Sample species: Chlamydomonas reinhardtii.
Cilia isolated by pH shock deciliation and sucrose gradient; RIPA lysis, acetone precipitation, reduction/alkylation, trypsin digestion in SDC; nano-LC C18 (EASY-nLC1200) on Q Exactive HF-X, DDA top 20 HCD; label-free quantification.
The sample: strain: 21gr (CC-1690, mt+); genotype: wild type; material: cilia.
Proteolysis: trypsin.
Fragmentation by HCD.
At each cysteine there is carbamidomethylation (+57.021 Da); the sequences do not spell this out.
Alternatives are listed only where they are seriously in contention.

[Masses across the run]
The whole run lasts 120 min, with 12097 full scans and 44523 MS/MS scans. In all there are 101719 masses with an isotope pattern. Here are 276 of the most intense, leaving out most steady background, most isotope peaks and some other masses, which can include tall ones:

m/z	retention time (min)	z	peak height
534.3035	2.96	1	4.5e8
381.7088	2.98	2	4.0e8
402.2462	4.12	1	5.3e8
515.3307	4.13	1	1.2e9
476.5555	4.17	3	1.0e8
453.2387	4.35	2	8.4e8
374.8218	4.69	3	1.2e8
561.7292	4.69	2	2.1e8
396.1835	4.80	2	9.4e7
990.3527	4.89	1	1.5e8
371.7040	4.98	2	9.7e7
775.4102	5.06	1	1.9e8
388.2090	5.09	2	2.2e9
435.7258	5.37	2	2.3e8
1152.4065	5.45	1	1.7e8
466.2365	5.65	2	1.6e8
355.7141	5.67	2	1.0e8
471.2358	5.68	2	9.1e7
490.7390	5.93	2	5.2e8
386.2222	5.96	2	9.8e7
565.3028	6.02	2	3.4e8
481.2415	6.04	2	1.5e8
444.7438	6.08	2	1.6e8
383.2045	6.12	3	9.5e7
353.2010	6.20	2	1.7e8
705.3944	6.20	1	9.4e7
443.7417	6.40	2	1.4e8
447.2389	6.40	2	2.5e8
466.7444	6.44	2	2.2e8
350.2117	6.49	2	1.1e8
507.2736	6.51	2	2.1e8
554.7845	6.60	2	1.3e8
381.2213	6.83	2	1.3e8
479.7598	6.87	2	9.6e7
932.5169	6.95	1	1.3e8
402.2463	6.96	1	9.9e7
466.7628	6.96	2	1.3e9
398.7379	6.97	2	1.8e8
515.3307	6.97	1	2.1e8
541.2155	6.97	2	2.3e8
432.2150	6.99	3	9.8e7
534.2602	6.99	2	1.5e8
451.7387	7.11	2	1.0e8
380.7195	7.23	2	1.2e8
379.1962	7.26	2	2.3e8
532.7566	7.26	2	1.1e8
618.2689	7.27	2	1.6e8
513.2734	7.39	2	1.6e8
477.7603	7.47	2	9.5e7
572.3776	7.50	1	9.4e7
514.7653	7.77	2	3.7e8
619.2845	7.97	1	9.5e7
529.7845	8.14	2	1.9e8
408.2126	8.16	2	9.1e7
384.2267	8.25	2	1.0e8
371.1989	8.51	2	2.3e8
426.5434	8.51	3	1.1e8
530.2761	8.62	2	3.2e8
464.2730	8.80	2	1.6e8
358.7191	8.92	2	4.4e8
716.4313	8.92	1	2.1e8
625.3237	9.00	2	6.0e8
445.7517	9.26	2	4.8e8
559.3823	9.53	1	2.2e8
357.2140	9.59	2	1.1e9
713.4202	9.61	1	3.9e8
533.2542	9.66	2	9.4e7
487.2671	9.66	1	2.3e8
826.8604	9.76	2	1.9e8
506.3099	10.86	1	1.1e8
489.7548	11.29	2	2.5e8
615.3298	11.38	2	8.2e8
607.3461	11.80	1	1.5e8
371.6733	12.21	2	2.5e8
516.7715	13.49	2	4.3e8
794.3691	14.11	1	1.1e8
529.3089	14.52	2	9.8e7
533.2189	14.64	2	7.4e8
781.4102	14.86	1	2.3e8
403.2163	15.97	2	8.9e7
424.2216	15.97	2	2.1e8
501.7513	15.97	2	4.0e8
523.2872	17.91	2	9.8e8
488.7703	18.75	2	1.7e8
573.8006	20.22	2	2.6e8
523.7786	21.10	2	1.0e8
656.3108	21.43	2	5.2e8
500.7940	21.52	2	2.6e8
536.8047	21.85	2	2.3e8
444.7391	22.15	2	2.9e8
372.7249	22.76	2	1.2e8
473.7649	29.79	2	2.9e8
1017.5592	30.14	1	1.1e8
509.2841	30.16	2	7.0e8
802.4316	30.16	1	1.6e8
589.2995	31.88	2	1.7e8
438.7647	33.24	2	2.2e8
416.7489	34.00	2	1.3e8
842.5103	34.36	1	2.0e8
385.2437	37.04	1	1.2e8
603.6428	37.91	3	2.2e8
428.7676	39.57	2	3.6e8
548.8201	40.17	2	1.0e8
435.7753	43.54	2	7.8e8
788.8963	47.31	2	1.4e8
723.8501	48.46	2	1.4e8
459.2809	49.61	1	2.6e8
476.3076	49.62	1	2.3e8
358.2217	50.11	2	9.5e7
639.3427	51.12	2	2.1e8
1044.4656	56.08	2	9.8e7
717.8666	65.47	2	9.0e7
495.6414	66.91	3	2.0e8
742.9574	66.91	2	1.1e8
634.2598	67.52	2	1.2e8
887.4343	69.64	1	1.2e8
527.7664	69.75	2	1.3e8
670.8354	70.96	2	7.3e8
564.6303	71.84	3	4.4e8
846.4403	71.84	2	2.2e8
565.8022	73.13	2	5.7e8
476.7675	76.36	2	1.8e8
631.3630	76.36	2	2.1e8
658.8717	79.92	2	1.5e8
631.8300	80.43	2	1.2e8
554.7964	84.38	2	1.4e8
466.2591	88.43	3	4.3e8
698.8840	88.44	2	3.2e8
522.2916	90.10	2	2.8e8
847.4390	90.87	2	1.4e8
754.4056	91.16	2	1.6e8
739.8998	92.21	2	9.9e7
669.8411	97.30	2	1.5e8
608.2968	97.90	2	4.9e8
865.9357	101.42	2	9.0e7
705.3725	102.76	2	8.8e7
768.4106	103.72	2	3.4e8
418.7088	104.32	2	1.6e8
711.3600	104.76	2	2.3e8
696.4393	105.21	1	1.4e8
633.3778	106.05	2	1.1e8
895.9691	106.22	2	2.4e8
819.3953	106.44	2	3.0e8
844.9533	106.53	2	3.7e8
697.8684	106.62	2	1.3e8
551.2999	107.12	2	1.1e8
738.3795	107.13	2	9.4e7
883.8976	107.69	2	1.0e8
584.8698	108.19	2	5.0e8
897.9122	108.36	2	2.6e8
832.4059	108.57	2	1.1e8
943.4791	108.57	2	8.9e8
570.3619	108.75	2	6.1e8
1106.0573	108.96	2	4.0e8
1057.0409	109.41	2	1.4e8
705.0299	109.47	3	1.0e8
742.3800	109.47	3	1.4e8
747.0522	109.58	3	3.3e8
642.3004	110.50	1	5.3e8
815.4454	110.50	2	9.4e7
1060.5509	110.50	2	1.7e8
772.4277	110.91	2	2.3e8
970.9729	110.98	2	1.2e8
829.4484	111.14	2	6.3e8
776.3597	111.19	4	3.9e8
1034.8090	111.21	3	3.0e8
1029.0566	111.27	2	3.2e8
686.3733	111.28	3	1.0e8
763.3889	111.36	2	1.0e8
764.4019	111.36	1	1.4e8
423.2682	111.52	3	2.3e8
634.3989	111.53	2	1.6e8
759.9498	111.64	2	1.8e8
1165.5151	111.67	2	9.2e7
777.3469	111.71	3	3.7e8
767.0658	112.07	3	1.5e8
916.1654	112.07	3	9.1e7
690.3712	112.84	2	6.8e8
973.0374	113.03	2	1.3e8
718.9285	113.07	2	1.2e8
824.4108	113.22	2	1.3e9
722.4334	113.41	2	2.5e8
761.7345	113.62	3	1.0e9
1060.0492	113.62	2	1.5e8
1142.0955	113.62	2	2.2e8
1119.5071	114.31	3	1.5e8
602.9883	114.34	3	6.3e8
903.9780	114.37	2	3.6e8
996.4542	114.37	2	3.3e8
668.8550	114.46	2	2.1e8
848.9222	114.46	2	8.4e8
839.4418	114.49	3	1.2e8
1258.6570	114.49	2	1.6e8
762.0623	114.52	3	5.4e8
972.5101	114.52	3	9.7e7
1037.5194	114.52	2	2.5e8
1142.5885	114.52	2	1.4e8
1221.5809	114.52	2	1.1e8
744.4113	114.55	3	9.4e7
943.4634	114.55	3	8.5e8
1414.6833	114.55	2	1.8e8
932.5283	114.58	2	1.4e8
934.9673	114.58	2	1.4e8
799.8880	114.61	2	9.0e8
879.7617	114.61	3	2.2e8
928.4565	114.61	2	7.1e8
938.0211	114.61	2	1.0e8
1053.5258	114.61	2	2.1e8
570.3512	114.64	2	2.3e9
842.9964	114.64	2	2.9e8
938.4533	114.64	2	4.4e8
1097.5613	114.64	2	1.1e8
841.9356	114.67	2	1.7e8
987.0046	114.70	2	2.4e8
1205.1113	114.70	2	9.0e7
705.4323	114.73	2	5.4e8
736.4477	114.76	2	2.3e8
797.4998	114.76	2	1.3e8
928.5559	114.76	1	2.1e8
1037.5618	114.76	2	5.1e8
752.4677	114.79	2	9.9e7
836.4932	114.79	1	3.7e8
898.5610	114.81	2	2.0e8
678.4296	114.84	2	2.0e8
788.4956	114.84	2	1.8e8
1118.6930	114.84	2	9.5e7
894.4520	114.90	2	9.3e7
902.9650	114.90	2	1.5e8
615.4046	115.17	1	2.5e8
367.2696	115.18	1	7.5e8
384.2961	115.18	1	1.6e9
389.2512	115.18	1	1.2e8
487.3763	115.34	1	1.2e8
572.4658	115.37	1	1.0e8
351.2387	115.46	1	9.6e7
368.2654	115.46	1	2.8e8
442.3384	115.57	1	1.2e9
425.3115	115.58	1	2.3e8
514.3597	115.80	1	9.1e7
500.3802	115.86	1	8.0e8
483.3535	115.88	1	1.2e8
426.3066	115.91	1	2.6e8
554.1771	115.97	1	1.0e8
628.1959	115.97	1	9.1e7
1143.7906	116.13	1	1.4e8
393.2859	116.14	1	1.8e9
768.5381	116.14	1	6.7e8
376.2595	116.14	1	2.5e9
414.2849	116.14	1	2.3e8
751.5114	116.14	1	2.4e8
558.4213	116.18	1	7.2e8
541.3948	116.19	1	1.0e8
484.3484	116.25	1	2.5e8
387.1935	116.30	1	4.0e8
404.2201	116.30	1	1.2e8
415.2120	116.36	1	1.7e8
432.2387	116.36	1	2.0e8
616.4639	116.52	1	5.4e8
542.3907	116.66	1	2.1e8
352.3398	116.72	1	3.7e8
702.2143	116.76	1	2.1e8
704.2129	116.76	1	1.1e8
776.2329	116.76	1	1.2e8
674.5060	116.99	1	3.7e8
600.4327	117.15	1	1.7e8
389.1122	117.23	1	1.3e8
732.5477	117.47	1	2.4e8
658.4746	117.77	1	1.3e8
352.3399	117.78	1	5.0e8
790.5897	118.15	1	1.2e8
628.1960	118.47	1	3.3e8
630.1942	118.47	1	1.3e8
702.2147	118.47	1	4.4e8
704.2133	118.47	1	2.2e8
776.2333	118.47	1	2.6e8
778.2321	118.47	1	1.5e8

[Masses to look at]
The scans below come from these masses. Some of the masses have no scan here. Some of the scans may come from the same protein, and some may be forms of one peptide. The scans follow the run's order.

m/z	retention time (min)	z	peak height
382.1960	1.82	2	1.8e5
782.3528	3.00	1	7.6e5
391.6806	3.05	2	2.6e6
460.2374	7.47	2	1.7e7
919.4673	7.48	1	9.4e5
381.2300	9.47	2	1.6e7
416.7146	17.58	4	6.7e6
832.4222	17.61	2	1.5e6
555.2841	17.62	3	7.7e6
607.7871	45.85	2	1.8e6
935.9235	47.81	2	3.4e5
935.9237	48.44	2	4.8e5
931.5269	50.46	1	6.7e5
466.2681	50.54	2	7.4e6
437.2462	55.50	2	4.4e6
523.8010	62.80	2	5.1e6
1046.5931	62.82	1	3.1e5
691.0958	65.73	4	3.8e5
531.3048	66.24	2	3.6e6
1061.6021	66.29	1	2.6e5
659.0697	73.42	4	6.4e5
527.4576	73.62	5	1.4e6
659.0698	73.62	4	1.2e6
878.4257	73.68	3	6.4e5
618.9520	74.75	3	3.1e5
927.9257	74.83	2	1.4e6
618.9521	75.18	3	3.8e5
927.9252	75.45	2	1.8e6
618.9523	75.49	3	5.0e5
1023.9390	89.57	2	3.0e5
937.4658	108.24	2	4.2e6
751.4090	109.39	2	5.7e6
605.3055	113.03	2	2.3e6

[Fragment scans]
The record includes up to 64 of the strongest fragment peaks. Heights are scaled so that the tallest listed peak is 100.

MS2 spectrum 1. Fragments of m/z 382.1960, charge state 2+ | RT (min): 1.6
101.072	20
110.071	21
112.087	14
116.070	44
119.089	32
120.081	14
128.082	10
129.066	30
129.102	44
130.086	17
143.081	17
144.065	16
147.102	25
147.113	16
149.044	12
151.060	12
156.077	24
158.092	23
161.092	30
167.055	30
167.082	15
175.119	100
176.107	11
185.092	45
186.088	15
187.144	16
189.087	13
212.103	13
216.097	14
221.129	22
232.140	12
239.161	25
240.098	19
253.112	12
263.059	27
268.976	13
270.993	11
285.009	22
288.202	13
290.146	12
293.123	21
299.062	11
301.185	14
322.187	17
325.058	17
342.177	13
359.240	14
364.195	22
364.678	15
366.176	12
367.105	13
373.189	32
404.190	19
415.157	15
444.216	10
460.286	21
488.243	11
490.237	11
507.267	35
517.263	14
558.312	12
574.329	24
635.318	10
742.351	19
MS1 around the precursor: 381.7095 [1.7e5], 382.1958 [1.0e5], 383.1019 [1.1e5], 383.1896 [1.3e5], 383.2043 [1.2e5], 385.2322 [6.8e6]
Rank 1: QGAAGFGR [85%]
Protein: DNA polymerase zeta catalytic subunit (CHLRE_09g387400v5, A0A2K3DDR6)
Peak assignments:
175.119,y_1
232.140,y_2
507.267,y_5
186.088,b_2
490.237,y_5-NH3
240.098,b_3-NH3
101.072,a_1
158.092,a_2
373.189,precursor-H2O^2+
112.087,Imm-R-NH3
120.081,Imm-F

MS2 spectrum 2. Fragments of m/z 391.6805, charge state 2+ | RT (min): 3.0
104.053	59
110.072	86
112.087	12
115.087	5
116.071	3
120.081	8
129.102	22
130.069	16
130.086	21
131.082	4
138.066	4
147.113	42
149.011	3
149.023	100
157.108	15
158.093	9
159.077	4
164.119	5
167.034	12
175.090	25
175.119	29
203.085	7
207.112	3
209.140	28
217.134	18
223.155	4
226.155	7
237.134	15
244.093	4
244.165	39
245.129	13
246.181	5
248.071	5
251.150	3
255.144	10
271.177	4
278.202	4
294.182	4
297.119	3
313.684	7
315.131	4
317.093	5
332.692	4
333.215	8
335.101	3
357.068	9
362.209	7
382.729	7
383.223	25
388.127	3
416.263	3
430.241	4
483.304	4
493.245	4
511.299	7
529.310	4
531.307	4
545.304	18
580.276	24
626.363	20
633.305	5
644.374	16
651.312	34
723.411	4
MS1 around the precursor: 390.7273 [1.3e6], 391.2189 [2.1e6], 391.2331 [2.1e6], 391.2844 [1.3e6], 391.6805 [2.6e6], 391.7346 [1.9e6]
Rank 1: MASCSVK [99%]
Protein: Calcium-transporting ATPase (CHLRE_12g505350v5, A0A2K3D2Z5)
Peak assignments:
147.113,y_1
246.181,y_2
333.215,y_3
493.245,y_4
580.276,y_5
651.312,y_6
203.085,b_2
129.102,y_1-H2O
130.086,y_1-NH3
633.305,y_6-H2O
175.090,a_2
317.093,internal SCS-H2O
335.101,internal SCS
104.053,Imm-M
Looks chimeric with: RPVSAPR (2+), giving y_1 175.119, y_4 430.241, b_5 511.299, y_5 529.310, y_6 626.363

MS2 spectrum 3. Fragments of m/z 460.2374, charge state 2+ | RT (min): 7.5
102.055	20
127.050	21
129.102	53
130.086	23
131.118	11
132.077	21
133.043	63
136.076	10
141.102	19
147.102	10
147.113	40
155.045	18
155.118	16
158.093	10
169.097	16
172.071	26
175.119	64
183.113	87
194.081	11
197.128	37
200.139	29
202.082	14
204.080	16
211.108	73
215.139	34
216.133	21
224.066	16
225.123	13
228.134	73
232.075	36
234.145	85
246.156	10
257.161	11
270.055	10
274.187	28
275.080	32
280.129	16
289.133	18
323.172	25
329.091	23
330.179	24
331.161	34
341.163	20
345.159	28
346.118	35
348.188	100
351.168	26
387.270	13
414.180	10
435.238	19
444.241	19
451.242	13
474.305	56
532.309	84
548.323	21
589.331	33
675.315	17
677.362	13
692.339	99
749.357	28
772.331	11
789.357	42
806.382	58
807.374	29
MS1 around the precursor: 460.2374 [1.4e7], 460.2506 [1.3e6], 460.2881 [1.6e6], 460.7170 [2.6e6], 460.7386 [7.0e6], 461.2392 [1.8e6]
Rank 1: LNCALNSK [99%]
Protein: Calcium-transporting ATPase (CHLRE_12g505350v5, A0A2K3D2Z5)
Peak assignments:
147.113,y_1
234.145,y_2
348.188,y_3
532.309,y_5
692.339,y_6
806.382,y_7
228.134,b_2
129.102,y_1-H2O
130.086,y_1-NH3
216.133,y_2-H2O
330.179,y_3-H2O
331.161,y_3-NH3
444.241,y_4-NH3
675.315,y_6-NH3
789.357,y_7-NH3
211.108,b_2-NH3
200.139,a_2
202.082,internal NS
204.080,internal CA-CO
232.075,internal CA
275.080,internal NC
345.159,internal CAL
346.118,internal NCA
133.043,Imm-C(cam)

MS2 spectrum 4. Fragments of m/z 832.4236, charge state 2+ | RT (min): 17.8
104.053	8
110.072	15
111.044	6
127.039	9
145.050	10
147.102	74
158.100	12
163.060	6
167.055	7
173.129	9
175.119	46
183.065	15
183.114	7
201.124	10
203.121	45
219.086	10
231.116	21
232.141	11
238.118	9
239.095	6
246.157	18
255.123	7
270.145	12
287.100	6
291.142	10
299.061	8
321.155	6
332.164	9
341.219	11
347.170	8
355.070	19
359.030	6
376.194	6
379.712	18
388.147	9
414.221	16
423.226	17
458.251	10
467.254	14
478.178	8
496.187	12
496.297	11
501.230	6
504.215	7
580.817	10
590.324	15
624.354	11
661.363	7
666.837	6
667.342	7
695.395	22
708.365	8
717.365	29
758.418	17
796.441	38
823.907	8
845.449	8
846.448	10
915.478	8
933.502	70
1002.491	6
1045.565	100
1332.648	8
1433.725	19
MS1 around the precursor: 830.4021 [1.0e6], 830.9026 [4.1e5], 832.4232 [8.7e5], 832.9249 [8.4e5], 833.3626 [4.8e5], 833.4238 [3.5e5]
Rank 1: MVTGDNIHTAQHIAR [99%]
Protein: Calcium-transporting ATPase (CHLRE_12g505350v5, A0A2K3D2Z5)
Peak assignments:
175.119,y_1
246.157,y_2
496.297,y_4
624.354,y_5
695.395,y_6
796.441,y_7
933.502,y_8
467.254,y_8^2+
580.817,y_10^2+
666.837,y_12^2+
1433.725,y_13
717.365,y_13^2+
231.116,b_2
332.164,b_3
504.215,b_5
458.251,y_8-H2O^2+
708.365,y_13-H2O^2+
203.121,a_2
823.907,precursor-NH3^2+
173.129,internal VT-CO
183.114,internal VT-H2O
201.124,internal VT
287.100,internal GDN
388.147,internal TGDN
104.053,Imm-M
110.072,Imm-H
667.342,y_12^2+ isotope

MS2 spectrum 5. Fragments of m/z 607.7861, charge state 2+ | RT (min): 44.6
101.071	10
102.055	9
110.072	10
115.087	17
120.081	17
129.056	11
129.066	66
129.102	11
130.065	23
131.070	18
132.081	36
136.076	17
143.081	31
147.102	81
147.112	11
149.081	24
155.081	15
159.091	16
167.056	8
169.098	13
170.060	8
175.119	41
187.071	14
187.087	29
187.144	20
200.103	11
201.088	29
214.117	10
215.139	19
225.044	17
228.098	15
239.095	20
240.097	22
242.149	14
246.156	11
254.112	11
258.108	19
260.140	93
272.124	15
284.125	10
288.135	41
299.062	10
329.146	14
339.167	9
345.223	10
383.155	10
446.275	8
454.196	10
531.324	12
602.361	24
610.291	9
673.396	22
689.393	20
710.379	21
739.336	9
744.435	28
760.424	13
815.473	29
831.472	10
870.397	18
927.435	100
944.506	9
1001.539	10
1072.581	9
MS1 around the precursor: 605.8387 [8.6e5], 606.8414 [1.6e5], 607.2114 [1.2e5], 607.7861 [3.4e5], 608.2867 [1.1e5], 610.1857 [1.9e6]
Rank 1: TWGCTYTAVR [99%]
Protein: Calcium-transporting ATPase (CHLRE_12g505350v5, A0A2K3D2Z5)
Peak assignments:
175.119,y_1
345.223,y_3
446.275,y_4
710.379,y_6
870.397,y_7
927.435,y_8
288.135,b_2
260.140,a_2
136.076,Imm-Y
159.091,Imm-W

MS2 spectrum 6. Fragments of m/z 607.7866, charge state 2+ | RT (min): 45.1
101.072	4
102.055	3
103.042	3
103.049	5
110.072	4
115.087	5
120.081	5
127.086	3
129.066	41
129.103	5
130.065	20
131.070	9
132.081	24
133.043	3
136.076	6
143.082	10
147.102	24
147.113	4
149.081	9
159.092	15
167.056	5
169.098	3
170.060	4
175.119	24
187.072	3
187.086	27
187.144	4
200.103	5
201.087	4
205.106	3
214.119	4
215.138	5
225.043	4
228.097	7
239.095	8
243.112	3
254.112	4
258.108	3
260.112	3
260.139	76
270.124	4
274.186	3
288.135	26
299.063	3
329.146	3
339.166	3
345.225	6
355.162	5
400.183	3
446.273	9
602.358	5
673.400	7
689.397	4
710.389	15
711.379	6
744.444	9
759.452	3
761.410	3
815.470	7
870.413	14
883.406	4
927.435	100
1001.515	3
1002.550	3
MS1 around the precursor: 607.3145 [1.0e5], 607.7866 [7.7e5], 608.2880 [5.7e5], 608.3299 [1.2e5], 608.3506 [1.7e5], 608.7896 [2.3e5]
The same precursor as scan 5. Shared peaks include scan 5's b_2, y_1, y_3, y_4, y_6, y_7 and y_8.
Rank 1: TWGCTYTAVR [99%]
Protein: Calcium-transporting ATPase (CHLRE_12g505350v5, A0A2K3D2Z5)
Peak assignments:
175.119,y_1
274.186,y_2
345.225,y_3
446.273,y_4
710.389,y_6
870.413,y_7
927.435,y_8
288.135,b_2
270.124,b_2-H2O
260.139,a_2
133.043,Imm-C(cam)
136.076,Imm-Y
159.092,Imm-W

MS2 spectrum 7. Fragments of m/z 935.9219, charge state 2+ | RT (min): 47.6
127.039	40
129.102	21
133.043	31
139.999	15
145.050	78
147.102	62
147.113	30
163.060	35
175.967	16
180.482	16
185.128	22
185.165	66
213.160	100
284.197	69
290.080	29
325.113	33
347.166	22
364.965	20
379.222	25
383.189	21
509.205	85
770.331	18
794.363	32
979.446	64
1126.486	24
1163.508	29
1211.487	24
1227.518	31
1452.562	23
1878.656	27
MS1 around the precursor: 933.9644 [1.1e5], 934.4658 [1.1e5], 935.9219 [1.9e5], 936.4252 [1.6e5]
Rank 1: VLAACETM(ox)GGATAICSDK [90%]
Protein: Calcium-transporting ATPase (CHLRE_12g505350v5, A0A2K3D2Z5)
Peak assignments:
147.113,y_1
509.205,y_4
794.363,y_7
979.446,y_10
1126.486,y_11
1227.518,y_12
213.160,b_2
284.197,b_3
129.102,y_1-H2O
185.165,a_2
185.128,internal LA
290.080,internal CE
133.043,Imm-C(cam)

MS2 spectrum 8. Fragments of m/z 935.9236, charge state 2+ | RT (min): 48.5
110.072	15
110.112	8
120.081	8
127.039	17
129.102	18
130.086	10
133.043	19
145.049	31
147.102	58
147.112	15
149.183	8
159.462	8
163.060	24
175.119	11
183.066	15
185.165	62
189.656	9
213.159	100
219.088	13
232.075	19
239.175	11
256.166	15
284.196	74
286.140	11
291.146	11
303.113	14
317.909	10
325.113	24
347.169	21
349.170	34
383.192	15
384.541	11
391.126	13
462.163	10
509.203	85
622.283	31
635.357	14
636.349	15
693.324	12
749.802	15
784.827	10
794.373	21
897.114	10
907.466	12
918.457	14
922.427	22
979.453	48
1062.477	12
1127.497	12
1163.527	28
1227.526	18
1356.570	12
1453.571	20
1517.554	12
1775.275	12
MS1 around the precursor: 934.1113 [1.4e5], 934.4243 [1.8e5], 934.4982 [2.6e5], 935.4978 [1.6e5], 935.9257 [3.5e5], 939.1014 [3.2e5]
Same precursor as scan 7. The peaks in common include scan 7's b_2, b_3, y_1, y_4, y_7, y_10 and y_12.
Rank 1: VLAACETM(ox)GGATAICSDK [99%]
Protein: Calcium-transporting ATPase (CHLRE_12g505350v5, A0A2K3D2Z5)
Peak assignments:
147.112,y_1
349.170,y_3
509.203,y_4
622.283,y_5
693.324,y_6
794.373,y_7
922.427,y_9
979.453,y_10
1227.526,y_12
1356.570,y_13
213.159,b_2
284.196,b_3
129.102,y_1-H2O
130.086,y_1-NH3
1163.527,y_12-CH4SO
749.802,y_14-H2O^2+
185.165,a_2
232.075,internal AC
256.166,internal LAA
303.113,internal AAC
391.126,internal CET
462.163,internal ACET
133.043,Imm-C(cam)

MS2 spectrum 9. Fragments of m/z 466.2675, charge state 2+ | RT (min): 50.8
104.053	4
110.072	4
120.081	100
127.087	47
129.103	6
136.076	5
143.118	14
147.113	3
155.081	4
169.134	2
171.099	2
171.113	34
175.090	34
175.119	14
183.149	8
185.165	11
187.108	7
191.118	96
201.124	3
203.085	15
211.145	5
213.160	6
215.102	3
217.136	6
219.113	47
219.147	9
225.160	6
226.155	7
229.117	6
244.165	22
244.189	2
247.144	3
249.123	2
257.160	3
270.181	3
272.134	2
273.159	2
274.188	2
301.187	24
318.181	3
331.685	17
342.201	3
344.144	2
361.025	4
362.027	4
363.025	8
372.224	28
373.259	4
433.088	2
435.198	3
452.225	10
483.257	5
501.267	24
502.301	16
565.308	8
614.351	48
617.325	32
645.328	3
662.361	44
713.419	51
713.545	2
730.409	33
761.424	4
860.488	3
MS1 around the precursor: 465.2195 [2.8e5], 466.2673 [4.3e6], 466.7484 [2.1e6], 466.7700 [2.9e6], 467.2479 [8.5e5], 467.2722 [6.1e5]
Rank 1: AFVIEAGPK [99%]
Protein: Calcium-transporting ATPase (CHLRE_12g505350v5, A0A2K3D2Z5)
Peak assignments:
147.113,y_1
244.165,y_2
301.187,y_3
372.224,y_4
501.267,y_5
614.351,y_6
713.419,y_7
860.488,y_8
219.113,b_2
318.181,b_3
129.103,y_1-H2O
226.155,y_2-H2O
483.257,y_5-H2O
191.118,a_2
127.087,internal GP-CO
155.081,internal GP
185.165,internal VI-CO
213.160,internal VI
247.144,internal FV
342.201,internal VIE
120.081,Imm-F

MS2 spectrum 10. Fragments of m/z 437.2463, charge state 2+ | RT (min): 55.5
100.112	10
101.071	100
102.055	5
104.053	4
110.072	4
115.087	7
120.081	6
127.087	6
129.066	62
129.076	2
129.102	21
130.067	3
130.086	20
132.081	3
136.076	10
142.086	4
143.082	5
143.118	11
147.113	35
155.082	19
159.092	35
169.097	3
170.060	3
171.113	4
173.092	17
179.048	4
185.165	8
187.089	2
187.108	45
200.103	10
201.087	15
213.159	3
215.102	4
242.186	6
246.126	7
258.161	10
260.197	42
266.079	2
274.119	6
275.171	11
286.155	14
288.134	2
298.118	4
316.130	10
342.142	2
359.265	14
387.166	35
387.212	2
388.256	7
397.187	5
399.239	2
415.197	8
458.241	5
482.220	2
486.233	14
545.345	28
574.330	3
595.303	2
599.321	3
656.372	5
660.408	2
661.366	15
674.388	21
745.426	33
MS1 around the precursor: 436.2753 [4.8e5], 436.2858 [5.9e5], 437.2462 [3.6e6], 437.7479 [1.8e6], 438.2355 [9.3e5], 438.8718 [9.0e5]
Rank 1: GAAEWVLK [99%]
Protein: Calcium-transporting ATPase (CHLRE_12g505350v5, A0A2K3D2Z5)
Peak assignments:
147.113,y_1
260.197,y_2
359.265,y_3
545.345,y_4
674.388,y_5
745.426,y_6
129.066,b_2
200.103,b_3
129.102,y_1-H2O
130.086,y_1-NH3
242.186,y_2-H2O
656.372,y_5-H2O
101.071,a_2
115.087,internal AA-CO
143.082,internal AA
173.092,internal AE-CO
185.165,internal VL-CO
201.087,internal AE
213.159,internal VL
258.161,internal WV-CO
286.155,internal WV
288.134,internal EW-CO
298.118,internal EW-H2O
316.130,internal EW
387.166,internal AEW
397.187,internal EWV-H2O
399.239,internal WVL
415.197,internal EWV
486.233,internal AEWV
102.055,Imm-E
159.092,Imm-W

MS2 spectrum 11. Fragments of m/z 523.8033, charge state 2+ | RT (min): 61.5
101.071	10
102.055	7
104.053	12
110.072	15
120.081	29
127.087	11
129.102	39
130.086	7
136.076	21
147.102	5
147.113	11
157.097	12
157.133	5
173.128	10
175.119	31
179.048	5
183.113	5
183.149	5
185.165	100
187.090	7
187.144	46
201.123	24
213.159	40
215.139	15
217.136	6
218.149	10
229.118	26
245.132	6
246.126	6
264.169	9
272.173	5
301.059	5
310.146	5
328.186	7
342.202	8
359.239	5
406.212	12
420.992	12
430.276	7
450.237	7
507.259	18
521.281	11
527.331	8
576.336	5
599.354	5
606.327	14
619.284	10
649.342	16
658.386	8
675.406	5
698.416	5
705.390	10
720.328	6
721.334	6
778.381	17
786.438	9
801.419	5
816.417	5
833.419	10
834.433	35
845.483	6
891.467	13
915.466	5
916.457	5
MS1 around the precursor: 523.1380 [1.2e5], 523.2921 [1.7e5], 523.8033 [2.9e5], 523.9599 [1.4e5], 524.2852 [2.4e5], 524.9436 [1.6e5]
Rank 1: LVEVVTGMAK [90%]
Protein: Calcium-transporting ATPase (CHLRE_12g505350v5, A0A2K3D2Z5)
Peak assignments:
147.113,y_1
218.149,y_2
406.212,y_4
507.259,y_5
606.327,y_6
705.390,y_7
834.433,y_8
213.159,b_2
342.202,b_3
129.102,y_1-H2O
130.086,y_1-NH3
201.123,y_2-NH3
185.165,a_2
328.186,internal VEV
102.055,Imm-E
104.053,Imm-M
Looks chimeric with: GVLEQAFQR (2+), giving b_2 157.097, y_1 175.119, y_4 521.281, y_5 649.342, y_6 778.381, y_7 891.467

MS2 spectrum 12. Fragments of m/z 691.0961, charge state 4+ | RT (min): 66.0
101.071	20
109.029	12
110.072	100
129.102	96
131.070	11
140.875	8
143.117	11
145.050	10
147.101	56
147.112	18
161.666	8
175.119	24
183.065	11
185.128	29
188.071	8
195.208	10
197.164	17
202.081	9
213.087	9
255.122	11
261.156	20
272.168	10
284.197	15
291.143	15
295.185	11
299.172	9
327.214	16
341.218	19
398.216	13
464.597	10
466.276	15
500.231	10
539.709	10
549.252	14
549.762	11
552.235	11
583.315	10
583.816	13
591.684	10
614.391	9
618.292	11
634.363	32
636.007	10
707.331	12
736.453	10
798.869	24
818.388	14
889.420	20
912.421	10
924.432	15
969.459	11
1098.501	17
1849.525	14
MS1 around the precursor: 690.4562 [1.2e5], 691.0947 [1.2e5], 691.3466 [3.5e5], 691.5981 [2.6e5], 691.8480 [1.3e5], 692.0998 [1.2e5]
Rank 1: KLATSLHEGLDPSTVDAHAEAYGHNK [90%]
Protein: Calcium-transporting ATPase (CHLRE_12g505350v5, A0A2K3D2Z5)
Peak assignments:
147.112,y_1
261.156,y_2
398.216,y_3
618.292,y_5
818.388,y_7
889.420,y_8
549.252,y_10^2+
798.869,y_15^2+
614.391,b_6
583.315,b_11^2+
129.102,y_1-H2O
110.072,Imm-H
583.816,b_11^2+ isotope

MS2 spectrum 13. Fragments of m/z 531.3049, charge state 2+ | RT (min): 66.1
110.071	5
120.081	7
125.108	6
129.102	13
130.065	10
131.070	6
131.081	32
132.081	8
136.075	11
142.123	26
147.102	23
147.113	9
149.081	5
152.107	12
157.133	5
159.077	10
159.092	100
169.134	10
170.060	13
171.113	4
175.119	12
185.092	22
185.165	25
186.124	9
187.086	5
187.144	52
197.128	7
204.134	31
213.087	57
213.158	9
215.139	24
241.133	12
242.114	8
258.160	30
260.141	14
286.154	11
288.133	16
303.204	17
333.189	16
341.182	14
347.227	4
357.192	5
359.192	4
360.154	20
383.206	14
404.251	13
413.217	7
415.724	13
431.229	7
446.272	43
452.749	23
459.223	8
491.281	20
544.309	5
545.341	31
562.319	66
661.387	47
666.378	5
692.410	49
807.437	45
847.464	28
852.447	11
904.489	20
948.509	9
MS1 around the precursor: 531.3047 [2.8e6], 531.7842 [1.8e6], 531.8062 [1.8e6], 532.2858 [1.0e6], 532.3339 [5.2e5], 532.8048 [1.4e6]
Rank 1: LTWVASTVGK [99%]
Protein: Calcium-transporting ATPase (CHLRE_12g505350v5, A0A2K3D2Z5)
Peak assignments:
147.113,y_1
204.134,y_2
303.204,y_3
404.251,y_4
491.281,y_5
562.319,y_6
661.387,y_7
847.464,y_8
948.509,y_9
215.139,b_2
129.102,y_1-H2O
186.124,y_2-H2O
544.309,y_6-H2O
415.724,y_8-NH3^2+
197.128,b_2-H2O
383.206,b_3-H2O
187.144,a_2
357.192,internal WVA
359.192,internal VAST
159.092,Imm-W

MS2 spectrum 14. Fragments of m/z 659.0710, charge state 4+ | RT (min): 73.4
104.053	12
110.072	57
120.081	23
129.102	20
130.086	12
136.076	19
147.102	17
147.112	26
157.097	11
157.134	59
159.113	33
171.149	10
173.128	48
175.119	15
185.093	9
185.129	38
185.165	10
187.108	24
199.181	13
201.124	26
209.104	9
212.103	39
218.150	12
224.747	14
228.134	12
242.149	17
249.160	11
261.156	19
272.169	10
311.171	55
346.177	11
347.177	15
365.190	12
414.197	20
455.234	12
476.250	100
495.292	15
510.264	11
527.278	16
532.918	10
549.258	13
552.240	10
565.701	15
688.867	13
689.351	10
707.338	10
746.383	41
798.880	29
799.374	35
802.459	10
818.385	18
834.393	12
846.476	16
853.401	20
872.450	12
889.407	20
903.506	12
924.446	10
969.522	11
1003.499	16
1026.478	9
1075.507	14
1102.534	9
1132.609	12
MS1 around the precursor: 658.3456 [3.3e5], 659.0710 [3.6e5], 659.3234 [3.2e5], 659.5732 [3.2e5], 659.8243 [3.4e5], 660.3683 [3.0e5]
Compared with scan 12, the neutral mass is about 128.10 Da lighter. Recurring here: scan 12's y_1, y_2, y_7, y_8, y_10^2+ and y_15^2+.
Rank 1: LATSLHEGLDPSTVDAHAEAYGHNK [90%]
Protein: Calcium-transporting ATPase (CHLRE_12g505350v5, A0A2K3D2Z5)
Peak assignments:
147.112,y_1
261.156,y_2
455.234,y_4
818.385,y_7
889.407,y_8
1026.478,y_9
549.258,y_10^2+
798.880,y_15^2+
532.918,y_15^3+
185.129,b_2
129.102,y_1-H2O
130.086,y_1-NH3
510.264,b_10-H2O^2+
157.134,a_2
110.072,Imm-H
136.076,Imm-Y
799.374,y_15^2+ isotope

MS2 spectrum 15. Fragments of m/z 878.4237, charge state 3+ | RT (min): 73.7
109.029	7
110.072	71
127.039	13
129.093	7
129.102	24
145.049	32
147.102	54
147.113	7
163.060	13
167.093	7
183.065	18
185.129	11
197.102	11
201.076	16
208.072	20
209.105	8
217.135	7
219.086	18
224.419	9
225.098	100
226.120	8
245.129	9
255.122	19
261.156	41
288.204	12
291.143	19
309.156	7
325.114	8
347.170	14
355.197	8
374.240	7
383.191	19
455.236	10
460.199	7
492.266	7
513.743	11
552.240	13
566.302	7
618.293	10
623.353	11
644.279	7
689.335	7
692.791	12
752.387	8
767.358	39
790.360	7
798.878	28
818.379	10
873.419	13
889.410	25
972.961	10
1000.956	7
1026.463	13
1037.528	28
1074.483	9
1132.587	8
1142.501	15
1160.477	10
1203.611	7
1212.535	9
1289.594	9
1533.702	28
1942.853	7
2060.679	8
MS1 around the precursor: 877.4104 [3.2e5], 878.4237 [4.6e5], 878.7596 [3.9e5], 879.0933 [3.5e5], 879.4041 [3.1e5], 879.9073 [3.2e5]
Same neutral mass as scan 14, at another charge and at about the same time. Recurring here: that scan's b_2, y_1, y_2, y_4, y_7, y_8, y_9 and y_15^2+.
Rank 1: LATSLHEGLDPSTVDAHAEAYGHNK [99%]
Protein: Calcium-transporting ATPase (CHLRE_12g505350v5, A0A2K3D2Z5)
Peak assignments:
147.113,y_1
261.156,y_2
455.236,y_4
618.293,y_5
689.335,y_6
818.379,y_7
889.410,y_8
1026.463,y_9
513.743,y_9^2+
1212.535,y_11
798.878,y_15^2+
1074.483,y_20^2+
185.129,b_2
623.353,b_6
752.387,b_7
1037.528,b_10
972.961,b_19^2+
129.102,y_1-H2O
790.360,y_15-NH3^2+
355.197,b_4-H2O
1203.611,b_12-H2O
383.191,internal GLDP
110.072,Imm-H

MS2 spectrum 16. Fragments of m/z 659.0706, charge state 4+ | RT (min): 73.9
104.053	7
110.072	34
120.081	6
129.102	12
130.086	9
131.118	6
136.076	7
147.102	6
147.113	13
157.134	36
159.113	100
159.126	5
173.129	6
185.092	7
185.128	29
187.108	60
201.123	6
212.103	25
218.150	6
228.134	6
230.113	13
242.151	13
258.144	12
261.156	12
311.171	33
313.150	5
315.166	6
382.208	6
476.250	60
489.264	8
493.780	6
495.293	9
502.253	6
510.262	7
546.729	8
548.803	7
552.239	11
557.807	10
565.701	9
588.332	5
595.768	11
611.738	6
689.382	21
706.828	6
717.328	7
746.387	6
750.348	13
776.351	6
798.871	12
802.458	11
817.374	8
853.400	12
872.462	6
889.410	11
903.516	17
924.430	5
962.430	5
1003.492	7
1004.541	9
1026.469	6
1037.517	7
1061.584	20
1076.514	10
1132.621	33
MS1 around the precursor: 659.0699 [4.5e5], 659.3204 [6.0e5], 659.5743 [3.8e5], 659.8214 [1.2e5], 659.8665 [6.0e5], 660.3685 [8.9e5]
The same precursor as scan 14. Recurring here: that scan's b_2, y_1, y_2, y_8, y_9 and y_15^2+.
Rank 1: LATSLHEGLDPSTVDAHAEAYGHNK [90%]
Protein: Calcium-transporting ATPase (CHLRE_12g505350v5, A0A2K3D2Z5)
Peak assignments:
147.113,y_1
261.156,y_2
889.410,y_8
1026.469,y_9
706.828,y_13^2+
750.348,y_14^2+
798.871,y_15^2+
185.128,b_2
1037.517,b_10
129.102,y_1-H2O
130.086,y_1-NH3
510.262,b_10-H2O^2+
157.134,a_2
110.072,Imm-H
136.076,Imm-Y

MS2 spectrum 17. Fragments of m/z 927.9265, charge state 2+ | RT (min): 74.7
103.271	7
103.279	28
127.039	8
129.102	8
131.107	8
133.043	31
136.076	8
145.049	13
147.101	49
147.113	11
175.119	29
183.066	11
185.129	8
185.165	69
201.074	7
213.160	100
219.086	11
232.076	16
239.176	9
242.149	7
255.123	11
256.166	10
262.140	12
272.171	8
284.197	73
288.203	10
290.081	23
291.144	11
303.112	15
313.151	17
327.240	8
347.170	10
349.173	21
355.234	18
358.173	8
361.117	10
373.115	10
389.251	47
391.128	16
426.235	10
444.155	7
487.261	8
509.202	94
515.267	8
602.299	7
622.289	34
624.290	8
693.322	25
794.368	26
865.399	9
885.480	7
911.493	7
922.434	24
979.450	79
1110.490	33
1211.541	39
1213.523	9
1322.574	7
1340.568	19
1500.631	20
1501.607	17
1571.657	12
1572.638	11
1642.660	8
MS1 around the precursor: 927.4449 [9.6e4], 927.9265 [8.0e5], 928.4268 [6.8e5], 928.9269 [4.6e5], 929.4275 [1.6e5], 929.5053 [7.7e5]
Against scan 7, this peptide measures about 15.99 Da lighter. Shared peaks include that scan's b_2, b_3, y_1, y_4, y_7 and y_10. Shifted by that mass: that scan's y_11 to 1110.490, y_12 to 1211.541.
Rank 1: VLAACETMGGATAICSDK [99%]
Protein: Calcium-transporting ATPase (CHLRE_12g505350v5, A0A2K3D2Z5)
Peak assignments:
147.113,y_1
262.140,y_2
349.173,y_3
509.202,y_4
622.289,y_5
693.322,y_6
794.368,y_7
865.399,y_8
922.434,y_9
979.450,y_10
1110.490,y_11
1211.541,y_12
1340.568,y_13
1500.631,y_14
1571.657,y_15
1642.660,y_16
213.160,b_2
284.197,b_3
355.234,b_4
515.267,b_5
129.102,y_1-H2O
1322.574,y_13-H2O
185.165,a_2
327.240,a_4
185.129,internal LA
232.076,internal AC
256.166,internal LAA
290.081,internal CE
303.112,internal AAC
361.117,internal ACE
373.115,internal CET-H2O
391.128,internal CET
133.043,Imm-C(cam)

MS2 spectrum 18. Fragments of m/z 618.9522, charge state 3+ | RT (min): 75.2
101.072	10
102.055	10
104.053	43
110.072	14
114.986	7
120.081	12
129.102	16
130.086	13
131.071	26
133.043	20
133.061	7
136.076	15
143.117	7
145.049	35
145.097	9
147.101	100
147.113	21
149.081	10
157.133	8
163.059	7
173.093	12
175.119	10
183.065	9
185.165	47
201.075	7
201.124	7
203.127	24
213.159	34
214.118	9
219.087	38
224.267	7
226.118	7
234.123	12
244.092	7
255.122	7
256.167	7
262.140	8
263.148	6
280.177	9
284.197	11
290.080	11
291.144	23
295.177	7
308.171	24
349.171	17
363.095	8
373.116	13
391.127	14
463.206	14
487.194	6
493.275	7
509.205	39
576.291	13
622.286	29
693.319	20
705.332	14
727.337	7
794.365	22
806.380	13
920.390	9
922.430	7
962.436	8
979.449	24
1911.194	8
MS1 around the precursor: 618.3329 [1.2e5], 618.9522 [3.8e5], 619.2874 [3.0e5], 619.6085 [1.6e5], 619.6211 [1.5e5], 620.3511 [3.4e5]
The same neutral mass as scan 17, in a different charge state. Shared peaks include that scan's y_2, y_3, y_4, y_5, y_6, y_7, y_9 and y_10.
Rank 1: VLAACETMGGATAICSDK [99%]
Protein: Calcium-transporting ATPase (CHLRE_12g505350v5, A0A2K3D2Z5)
Peak assignments:
147.113,y_1
262.140,y_2
349.171,y_3
509.205,y_4
622.286,y_5
693.319,y_6
794.365,y_7
922.430,y_9
979.449,y_10
213.159,b_2
284.197,b_3
129.102,y_1-H2O
130.086,y_1-NH3
727.337,b_7-H2O
185.165,a_2
256.167,internal LAA
363.095,internal CSD
373.116,internal CET-H2O
391.127,internal CET
102.055,Imm-E
104.053,Imm-M
133.043,Imm-C(cam)

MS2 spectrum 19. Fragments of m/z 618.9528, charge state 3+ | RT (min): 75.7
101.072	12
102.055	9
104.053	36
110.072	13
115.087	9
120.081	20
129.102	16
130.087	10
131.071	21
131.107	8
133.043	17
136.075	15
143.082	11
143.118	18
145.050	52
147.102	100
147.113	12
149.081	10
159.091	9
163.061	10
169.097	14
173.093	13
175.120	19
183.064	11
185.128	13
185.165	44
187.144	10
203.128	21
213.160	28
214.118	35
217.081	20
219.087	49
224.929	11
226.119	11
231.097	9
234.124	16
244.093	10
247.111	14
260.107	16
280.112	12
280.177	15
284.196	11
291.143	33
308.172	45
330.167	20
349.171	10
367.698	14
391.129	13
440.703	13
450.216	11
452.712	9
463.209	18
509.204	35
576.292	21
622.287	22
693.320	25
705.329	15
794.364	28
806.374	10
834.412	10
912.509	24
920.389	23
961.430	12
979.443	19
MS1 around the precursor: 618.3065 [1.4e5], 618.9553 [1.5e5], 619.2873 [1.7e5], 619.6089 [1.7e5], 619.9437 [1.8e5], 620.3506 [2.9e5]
The same precursor as scan 18. The peaks in common include that scan's b_3, y_1, y_3, y_4, y_5, y_6, y_7 and y_10.
Rank 1: VLAACETMGGATAICSDK [99%]
Protein: Calcium-transporting ATPase (CHLRE_12g505350v5, A0A2K3D2Z5)
Peak assignments:
147.113,y_1
349.171,y_3
509.204,y_4
622.287,y_5
693.320,y_6
794.364,y_7
979.443,y_10
213.160,b_2
284.196,b_3
129.102,y_1-H2O
130.087,y_1-NH3
452.712,y_9-H2O^2+
961.430,y_10-H2O
185.165,a_2
391.129,internal CET
102.055,Imm-E
104.053,Imm-M
133.043,Imm-C(cam)

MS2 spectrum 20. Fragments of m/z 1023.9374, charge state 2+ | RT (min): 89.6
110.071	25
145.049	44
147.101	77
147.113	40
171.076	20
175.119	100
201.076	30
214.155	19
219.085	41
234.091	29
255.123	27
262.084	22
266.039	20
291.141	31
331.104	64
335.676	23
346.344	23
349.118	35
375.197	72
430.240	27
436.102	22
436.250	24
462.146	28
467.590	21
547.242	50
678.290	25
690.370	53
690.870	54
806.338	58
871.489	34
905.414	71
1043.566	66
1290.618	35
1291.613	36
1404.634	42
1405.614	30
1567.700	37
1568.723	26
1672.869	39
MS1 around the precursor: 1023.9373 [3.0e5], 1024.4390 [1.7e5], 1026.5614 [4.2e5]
Rank 1: CTSMYNGSQIVQMGDAER [99%]
Protein: Calcium-transporting ATPase (CHLRE_12g505350v5, A0A2K3D2Z5)
Peak assignments:
175.119,y_1
375.197,y_3
547.242,y_5
678.290,y_6
806.338,y_7
905.414,y_8
1290.618,y_12
1404.634,y_13
1567.700,y_14
262.084,b_2
349.118,b_3
331.104,b_3-H2O
462.146,b_4-H2O
234.091,a_2
1291.613,y_12 isotope

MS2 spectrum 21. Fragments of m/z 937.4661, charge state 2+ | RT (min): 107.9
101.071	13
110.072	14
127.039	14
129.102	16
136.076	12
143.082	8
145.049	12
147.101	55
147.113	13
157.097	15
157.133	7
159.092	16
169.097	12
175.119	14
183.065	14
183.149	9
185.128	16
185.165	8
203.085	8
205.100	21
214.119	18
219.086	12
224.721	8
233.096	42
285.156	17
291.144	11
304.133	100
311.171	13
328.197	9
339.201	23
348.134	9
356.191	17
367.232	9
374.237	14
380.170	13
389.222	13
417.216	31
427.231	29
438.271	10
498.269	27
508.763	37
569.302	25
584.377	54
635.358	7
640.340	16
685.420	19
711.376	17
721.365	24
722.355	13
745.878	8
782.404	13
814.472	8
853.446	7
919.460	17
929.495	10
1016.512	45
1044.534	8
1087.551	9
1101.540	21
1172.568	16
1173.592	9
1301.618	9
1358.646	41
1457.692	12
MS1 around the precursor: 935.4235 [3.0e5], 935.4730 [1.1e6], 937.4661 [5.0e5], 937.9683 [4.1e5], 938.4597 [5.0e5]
Rank 1: TMALVGEAGDDETPLQVK [99%]
Protein: Calcium-transporting ATPase (CHLRE_12g505350v5, A0A2K3D2Z5)
Peak assignments:
147.113,y_1
374.237,y_3
584.377,y_5
685.420,y_6
814.472,y_7
929.495,y_8
1044.534,y_9
1101.540,y_10
1172.568,y_11
1301.618,y_12
1358.646,y_13
1457.692,y_14
233.096,b_2
304.133,b_3
417.216,b_4
129.102,y_1-H2O
498.269,b_5-H2O
205.100,a_2
389.222,a_4
339.201,internal PLQ
438.271,internal PLQV
101.071,Imm-Q

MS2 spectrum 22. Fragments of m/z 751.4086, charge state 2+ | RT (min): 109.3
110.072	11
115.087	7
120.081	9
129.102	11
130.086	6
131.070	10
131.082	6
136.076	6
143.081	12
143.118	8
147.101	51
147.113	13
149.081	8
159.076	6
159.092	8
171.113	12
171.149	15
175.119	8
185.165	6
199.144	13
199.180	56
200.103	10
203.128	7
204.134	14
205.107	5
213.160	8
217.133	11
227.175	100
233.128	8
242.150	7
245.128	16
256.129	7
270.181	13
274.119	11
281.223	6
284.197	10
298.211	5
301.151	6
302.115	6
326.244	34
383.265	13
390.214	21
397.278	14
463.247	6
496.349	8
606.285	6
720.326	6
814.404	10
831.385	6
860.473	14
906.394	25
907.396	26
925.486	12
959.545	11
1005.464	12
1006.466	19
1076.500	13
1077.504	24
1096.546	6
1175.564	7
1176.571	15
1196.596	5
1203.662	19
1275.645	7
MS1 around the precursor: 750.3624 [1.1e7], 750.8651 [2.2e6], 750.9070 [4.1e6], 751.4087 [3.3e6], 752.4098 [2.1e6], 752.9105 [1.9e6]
Rank 1: LLVVAVGENSEWGK selected as M+1 [99%]
Protein: Calcium-transporting ATPase (CHLRE_12g505350v5, A0A2K3D2Z5)
Peak assignments:
147.113,y_1
204.134,y_2
390.214,y_3
606.285,y_5
720.326,y_6
906.394,y_8
1005.464,y_9
1076.500,y_10
1175.564,y_11
227.175,b_2
326.244,b_3
496.349,b_5
129.102,y_1-H2O
130.086,y_1-NH3
199.180,a_2
270.181,internal VVA
383.265,internal LVVA
159.092,Imm-W
907.396,y_8 isotope
1006.466,y_9 isotope
1077.504,y_10 isotope
1176.571,y_11 isotope

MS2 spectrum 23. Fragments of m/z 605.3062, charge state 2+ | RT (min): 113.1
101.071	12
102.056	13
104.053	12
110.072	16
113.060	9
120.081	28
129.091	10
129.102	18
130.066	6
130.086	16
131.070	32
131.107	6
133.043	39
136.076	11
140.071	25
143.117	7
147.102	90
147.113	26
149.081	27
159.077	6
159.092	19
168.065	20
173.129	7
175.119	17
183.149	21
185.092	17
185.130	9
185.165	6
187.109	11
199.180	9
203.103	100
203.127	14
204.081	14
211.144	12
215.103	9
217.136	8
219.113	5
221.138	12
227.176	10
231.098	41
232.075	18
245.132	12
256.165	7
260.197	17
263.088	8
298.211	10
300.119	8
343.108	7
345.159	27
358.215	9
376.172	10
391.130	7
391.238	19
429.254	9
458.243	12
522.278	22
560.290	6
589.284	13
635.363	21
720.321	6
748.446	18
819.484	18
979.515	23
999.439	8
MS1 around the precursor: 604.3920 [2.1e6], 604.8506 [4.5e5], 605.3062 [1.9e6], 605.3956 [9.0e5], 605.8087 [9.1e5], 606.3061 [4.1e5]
Rank 1: TECALLMMIK [99%]
Protein: Calcium-transporting ATPase (CHLRE_12g505350v5, A0A2K3D2Z5)
Peak assignments:
147.113,y_1
260.197,y_2
391.238,y_3
522.278,y_4
635.363,y_5
748.446,y_6
819.484,y_7
979.515,y_8
231.098,b_2
391.130,b_3
129.102,y_1-H2O
130.086,y_1-NH3
203.103,a_2
298.211,internal ALL
345.159,internal CAL
358.215,internal LLM
376.172,internal LMM
429.254,internal ALLM
458.243,internal CALL
102.056,Imm-E
104.053,Imm-M
133.043,Imm-C(cam)

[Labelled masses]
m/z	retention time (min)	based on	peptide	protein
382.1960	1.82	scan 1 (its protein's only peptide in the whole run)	QGAAGFGR	DNA polymerase zeta catalytic subunit (A0A2K3DDR6) (rests on one peptide)
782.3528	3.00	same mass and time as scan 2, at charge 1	MASCSVK	Calcium-transporting ATPase (A0A2K3D2Z5)
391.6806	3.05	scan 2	MASCSVK	Calcium-transporting ATPase (A0A2K3D2Z5)
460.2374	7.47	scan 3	LNCALNSK	Calcium-transporting ATPase (A0A2K3D2Z5)
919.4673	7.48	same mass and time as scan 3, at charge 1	LNCALNSK	Calcium-transporting ATPase (A0A2K3D2Z5)
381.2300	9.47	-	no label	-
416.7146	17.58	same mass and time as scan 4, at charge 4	MVTGDNIHTAQHIAR	Calcium-transporting ATPase (A0A2K3D2Z5)
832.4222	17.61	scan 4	MVTGDNIHTAQHIAR	Calcium-transporting ATPase (A0A2K3D2Z5)
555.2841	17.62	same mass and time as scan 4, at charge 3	MVTGDNIHTAQHIAR	Calcium-transporting ATPase (A0A2K3D2Z5)
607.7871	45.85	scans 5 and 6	TWGCTYTAVR	Calcium-transporting ATPase (A0A2K3D2Z5)
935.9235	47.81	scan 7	VLAACETM(ox)GGATAICSDK	Calcium-transporting ATPase (A0A2K3D2Z5)
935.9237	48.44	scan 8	VLAACETM(ox)GGATAICSDK	Calcium-transporting ATPase (A0A2K3D2Z5)
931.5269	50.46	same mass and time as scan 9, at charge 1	AFVIEAGPK	Calcium-transporting ATPase (A0A2K3D2Z5)
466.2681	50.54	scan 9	AFVIEAGPK	Calcium-transporting ATPase (A0A2K3D2Z5)
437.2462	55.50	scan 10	GAAEWVLK	Calcium-transporting ATPase (A0A2K3D2Z5)
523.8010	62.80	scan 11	LVEVVTGMAK	Calcium-transporting ATPase (A0A2K3D2Z5)
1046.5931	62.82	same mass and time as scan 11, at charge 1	LVEVVTGMAK	Calcium-transporting ATPase (A0A2K3D2Z5)
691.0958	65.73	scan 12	KLATSLHEGLDPSTVDAHAEAYGHNK	Calcium-transporting ATPase (A0A2K3D2Z5)
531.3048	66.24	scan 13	LTWVASTVGK	Calcium-transporting ATPase (A0A2K3D2Z5)
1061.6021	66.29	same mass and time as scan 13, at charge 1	LTWVASTVGK	Calcium-transporting ATPase (A0A2K3D2Z5)
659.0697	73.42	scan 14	LATSLHEGLDPSTVDAHAEAYGHNK	Calcium-transporting ATPase (A0A2K3D2Z5)
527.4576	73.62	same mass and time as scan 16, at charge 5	LATSLHEGLDPSTVDAHAEAYGHNK	Calcium-transporting ATPase (A0A2K3D2Z5)
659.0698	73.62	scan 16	LATSLHEGLDPSTVDAHAEAYGHNK	Calcium-transporting ATPase (A0A2K3D2Z5)
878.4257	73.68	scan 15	LATSLHEGLDPSTVDAHAEAYGHNK	Calcium-transporting ATPase (A0A2K3D2Z5)
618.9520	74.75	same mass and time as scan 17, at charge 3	VLAACETMGGATAICSDK	Calcium-transporting ATPase (A0A2K3D2Z5)
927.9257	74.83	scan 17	VLAACETMGGATAICSDK	Calcium-transporting ATPase (A0A2K3D2Z5)
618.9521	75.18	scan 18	VLAACETMGGATAICSDK	Calcium-transporting ATPase (A0A2K3D2Z5)
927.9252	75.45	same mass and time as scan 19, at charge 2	VLAACETMGGATAICSDK	Calcium-transporting ATPase (A0A2K3D2Z5)
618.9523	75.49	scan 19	VLAACETMGGATAICSDK	Calcium-transporting ATPase (A0A2K3D2Z5)
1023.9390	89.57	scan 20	CTSMYNGSQIVQMGDAER	Calcium-transporting ATPase (A0A2K3D2Z5)
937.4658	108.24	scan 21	TMALVGEAGDDETPLQVK	Calcium-transporting ATPase (A0A2K3D2Z5)
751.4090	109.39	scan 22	LLVVAVGENSEWGK selected as M+1	Calcium-transporting ATPase (A0A2K3D2Z5)
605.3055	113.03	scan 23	TECALLMMIK	Calcium-transporting ATPase (A0A2K3D2Z5)

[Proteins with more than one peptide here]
- Scans 2, 3, 4, 5, 6, 7, 8, 9, 10, 11, 12, 13, 14, 15, 16, 17, 18, 19, 20, 21, 22 and 23: 15 peptides of Calcium-transporting ATPase (CHLRE_12g505350v5, A0A2K3D2Z5). These scans cover residues 53-78, 245-286, 363-380, 420-436, 444-463, 482-488, 499-506, 508-525, 528-537 and 604-618 of its 1127 residues.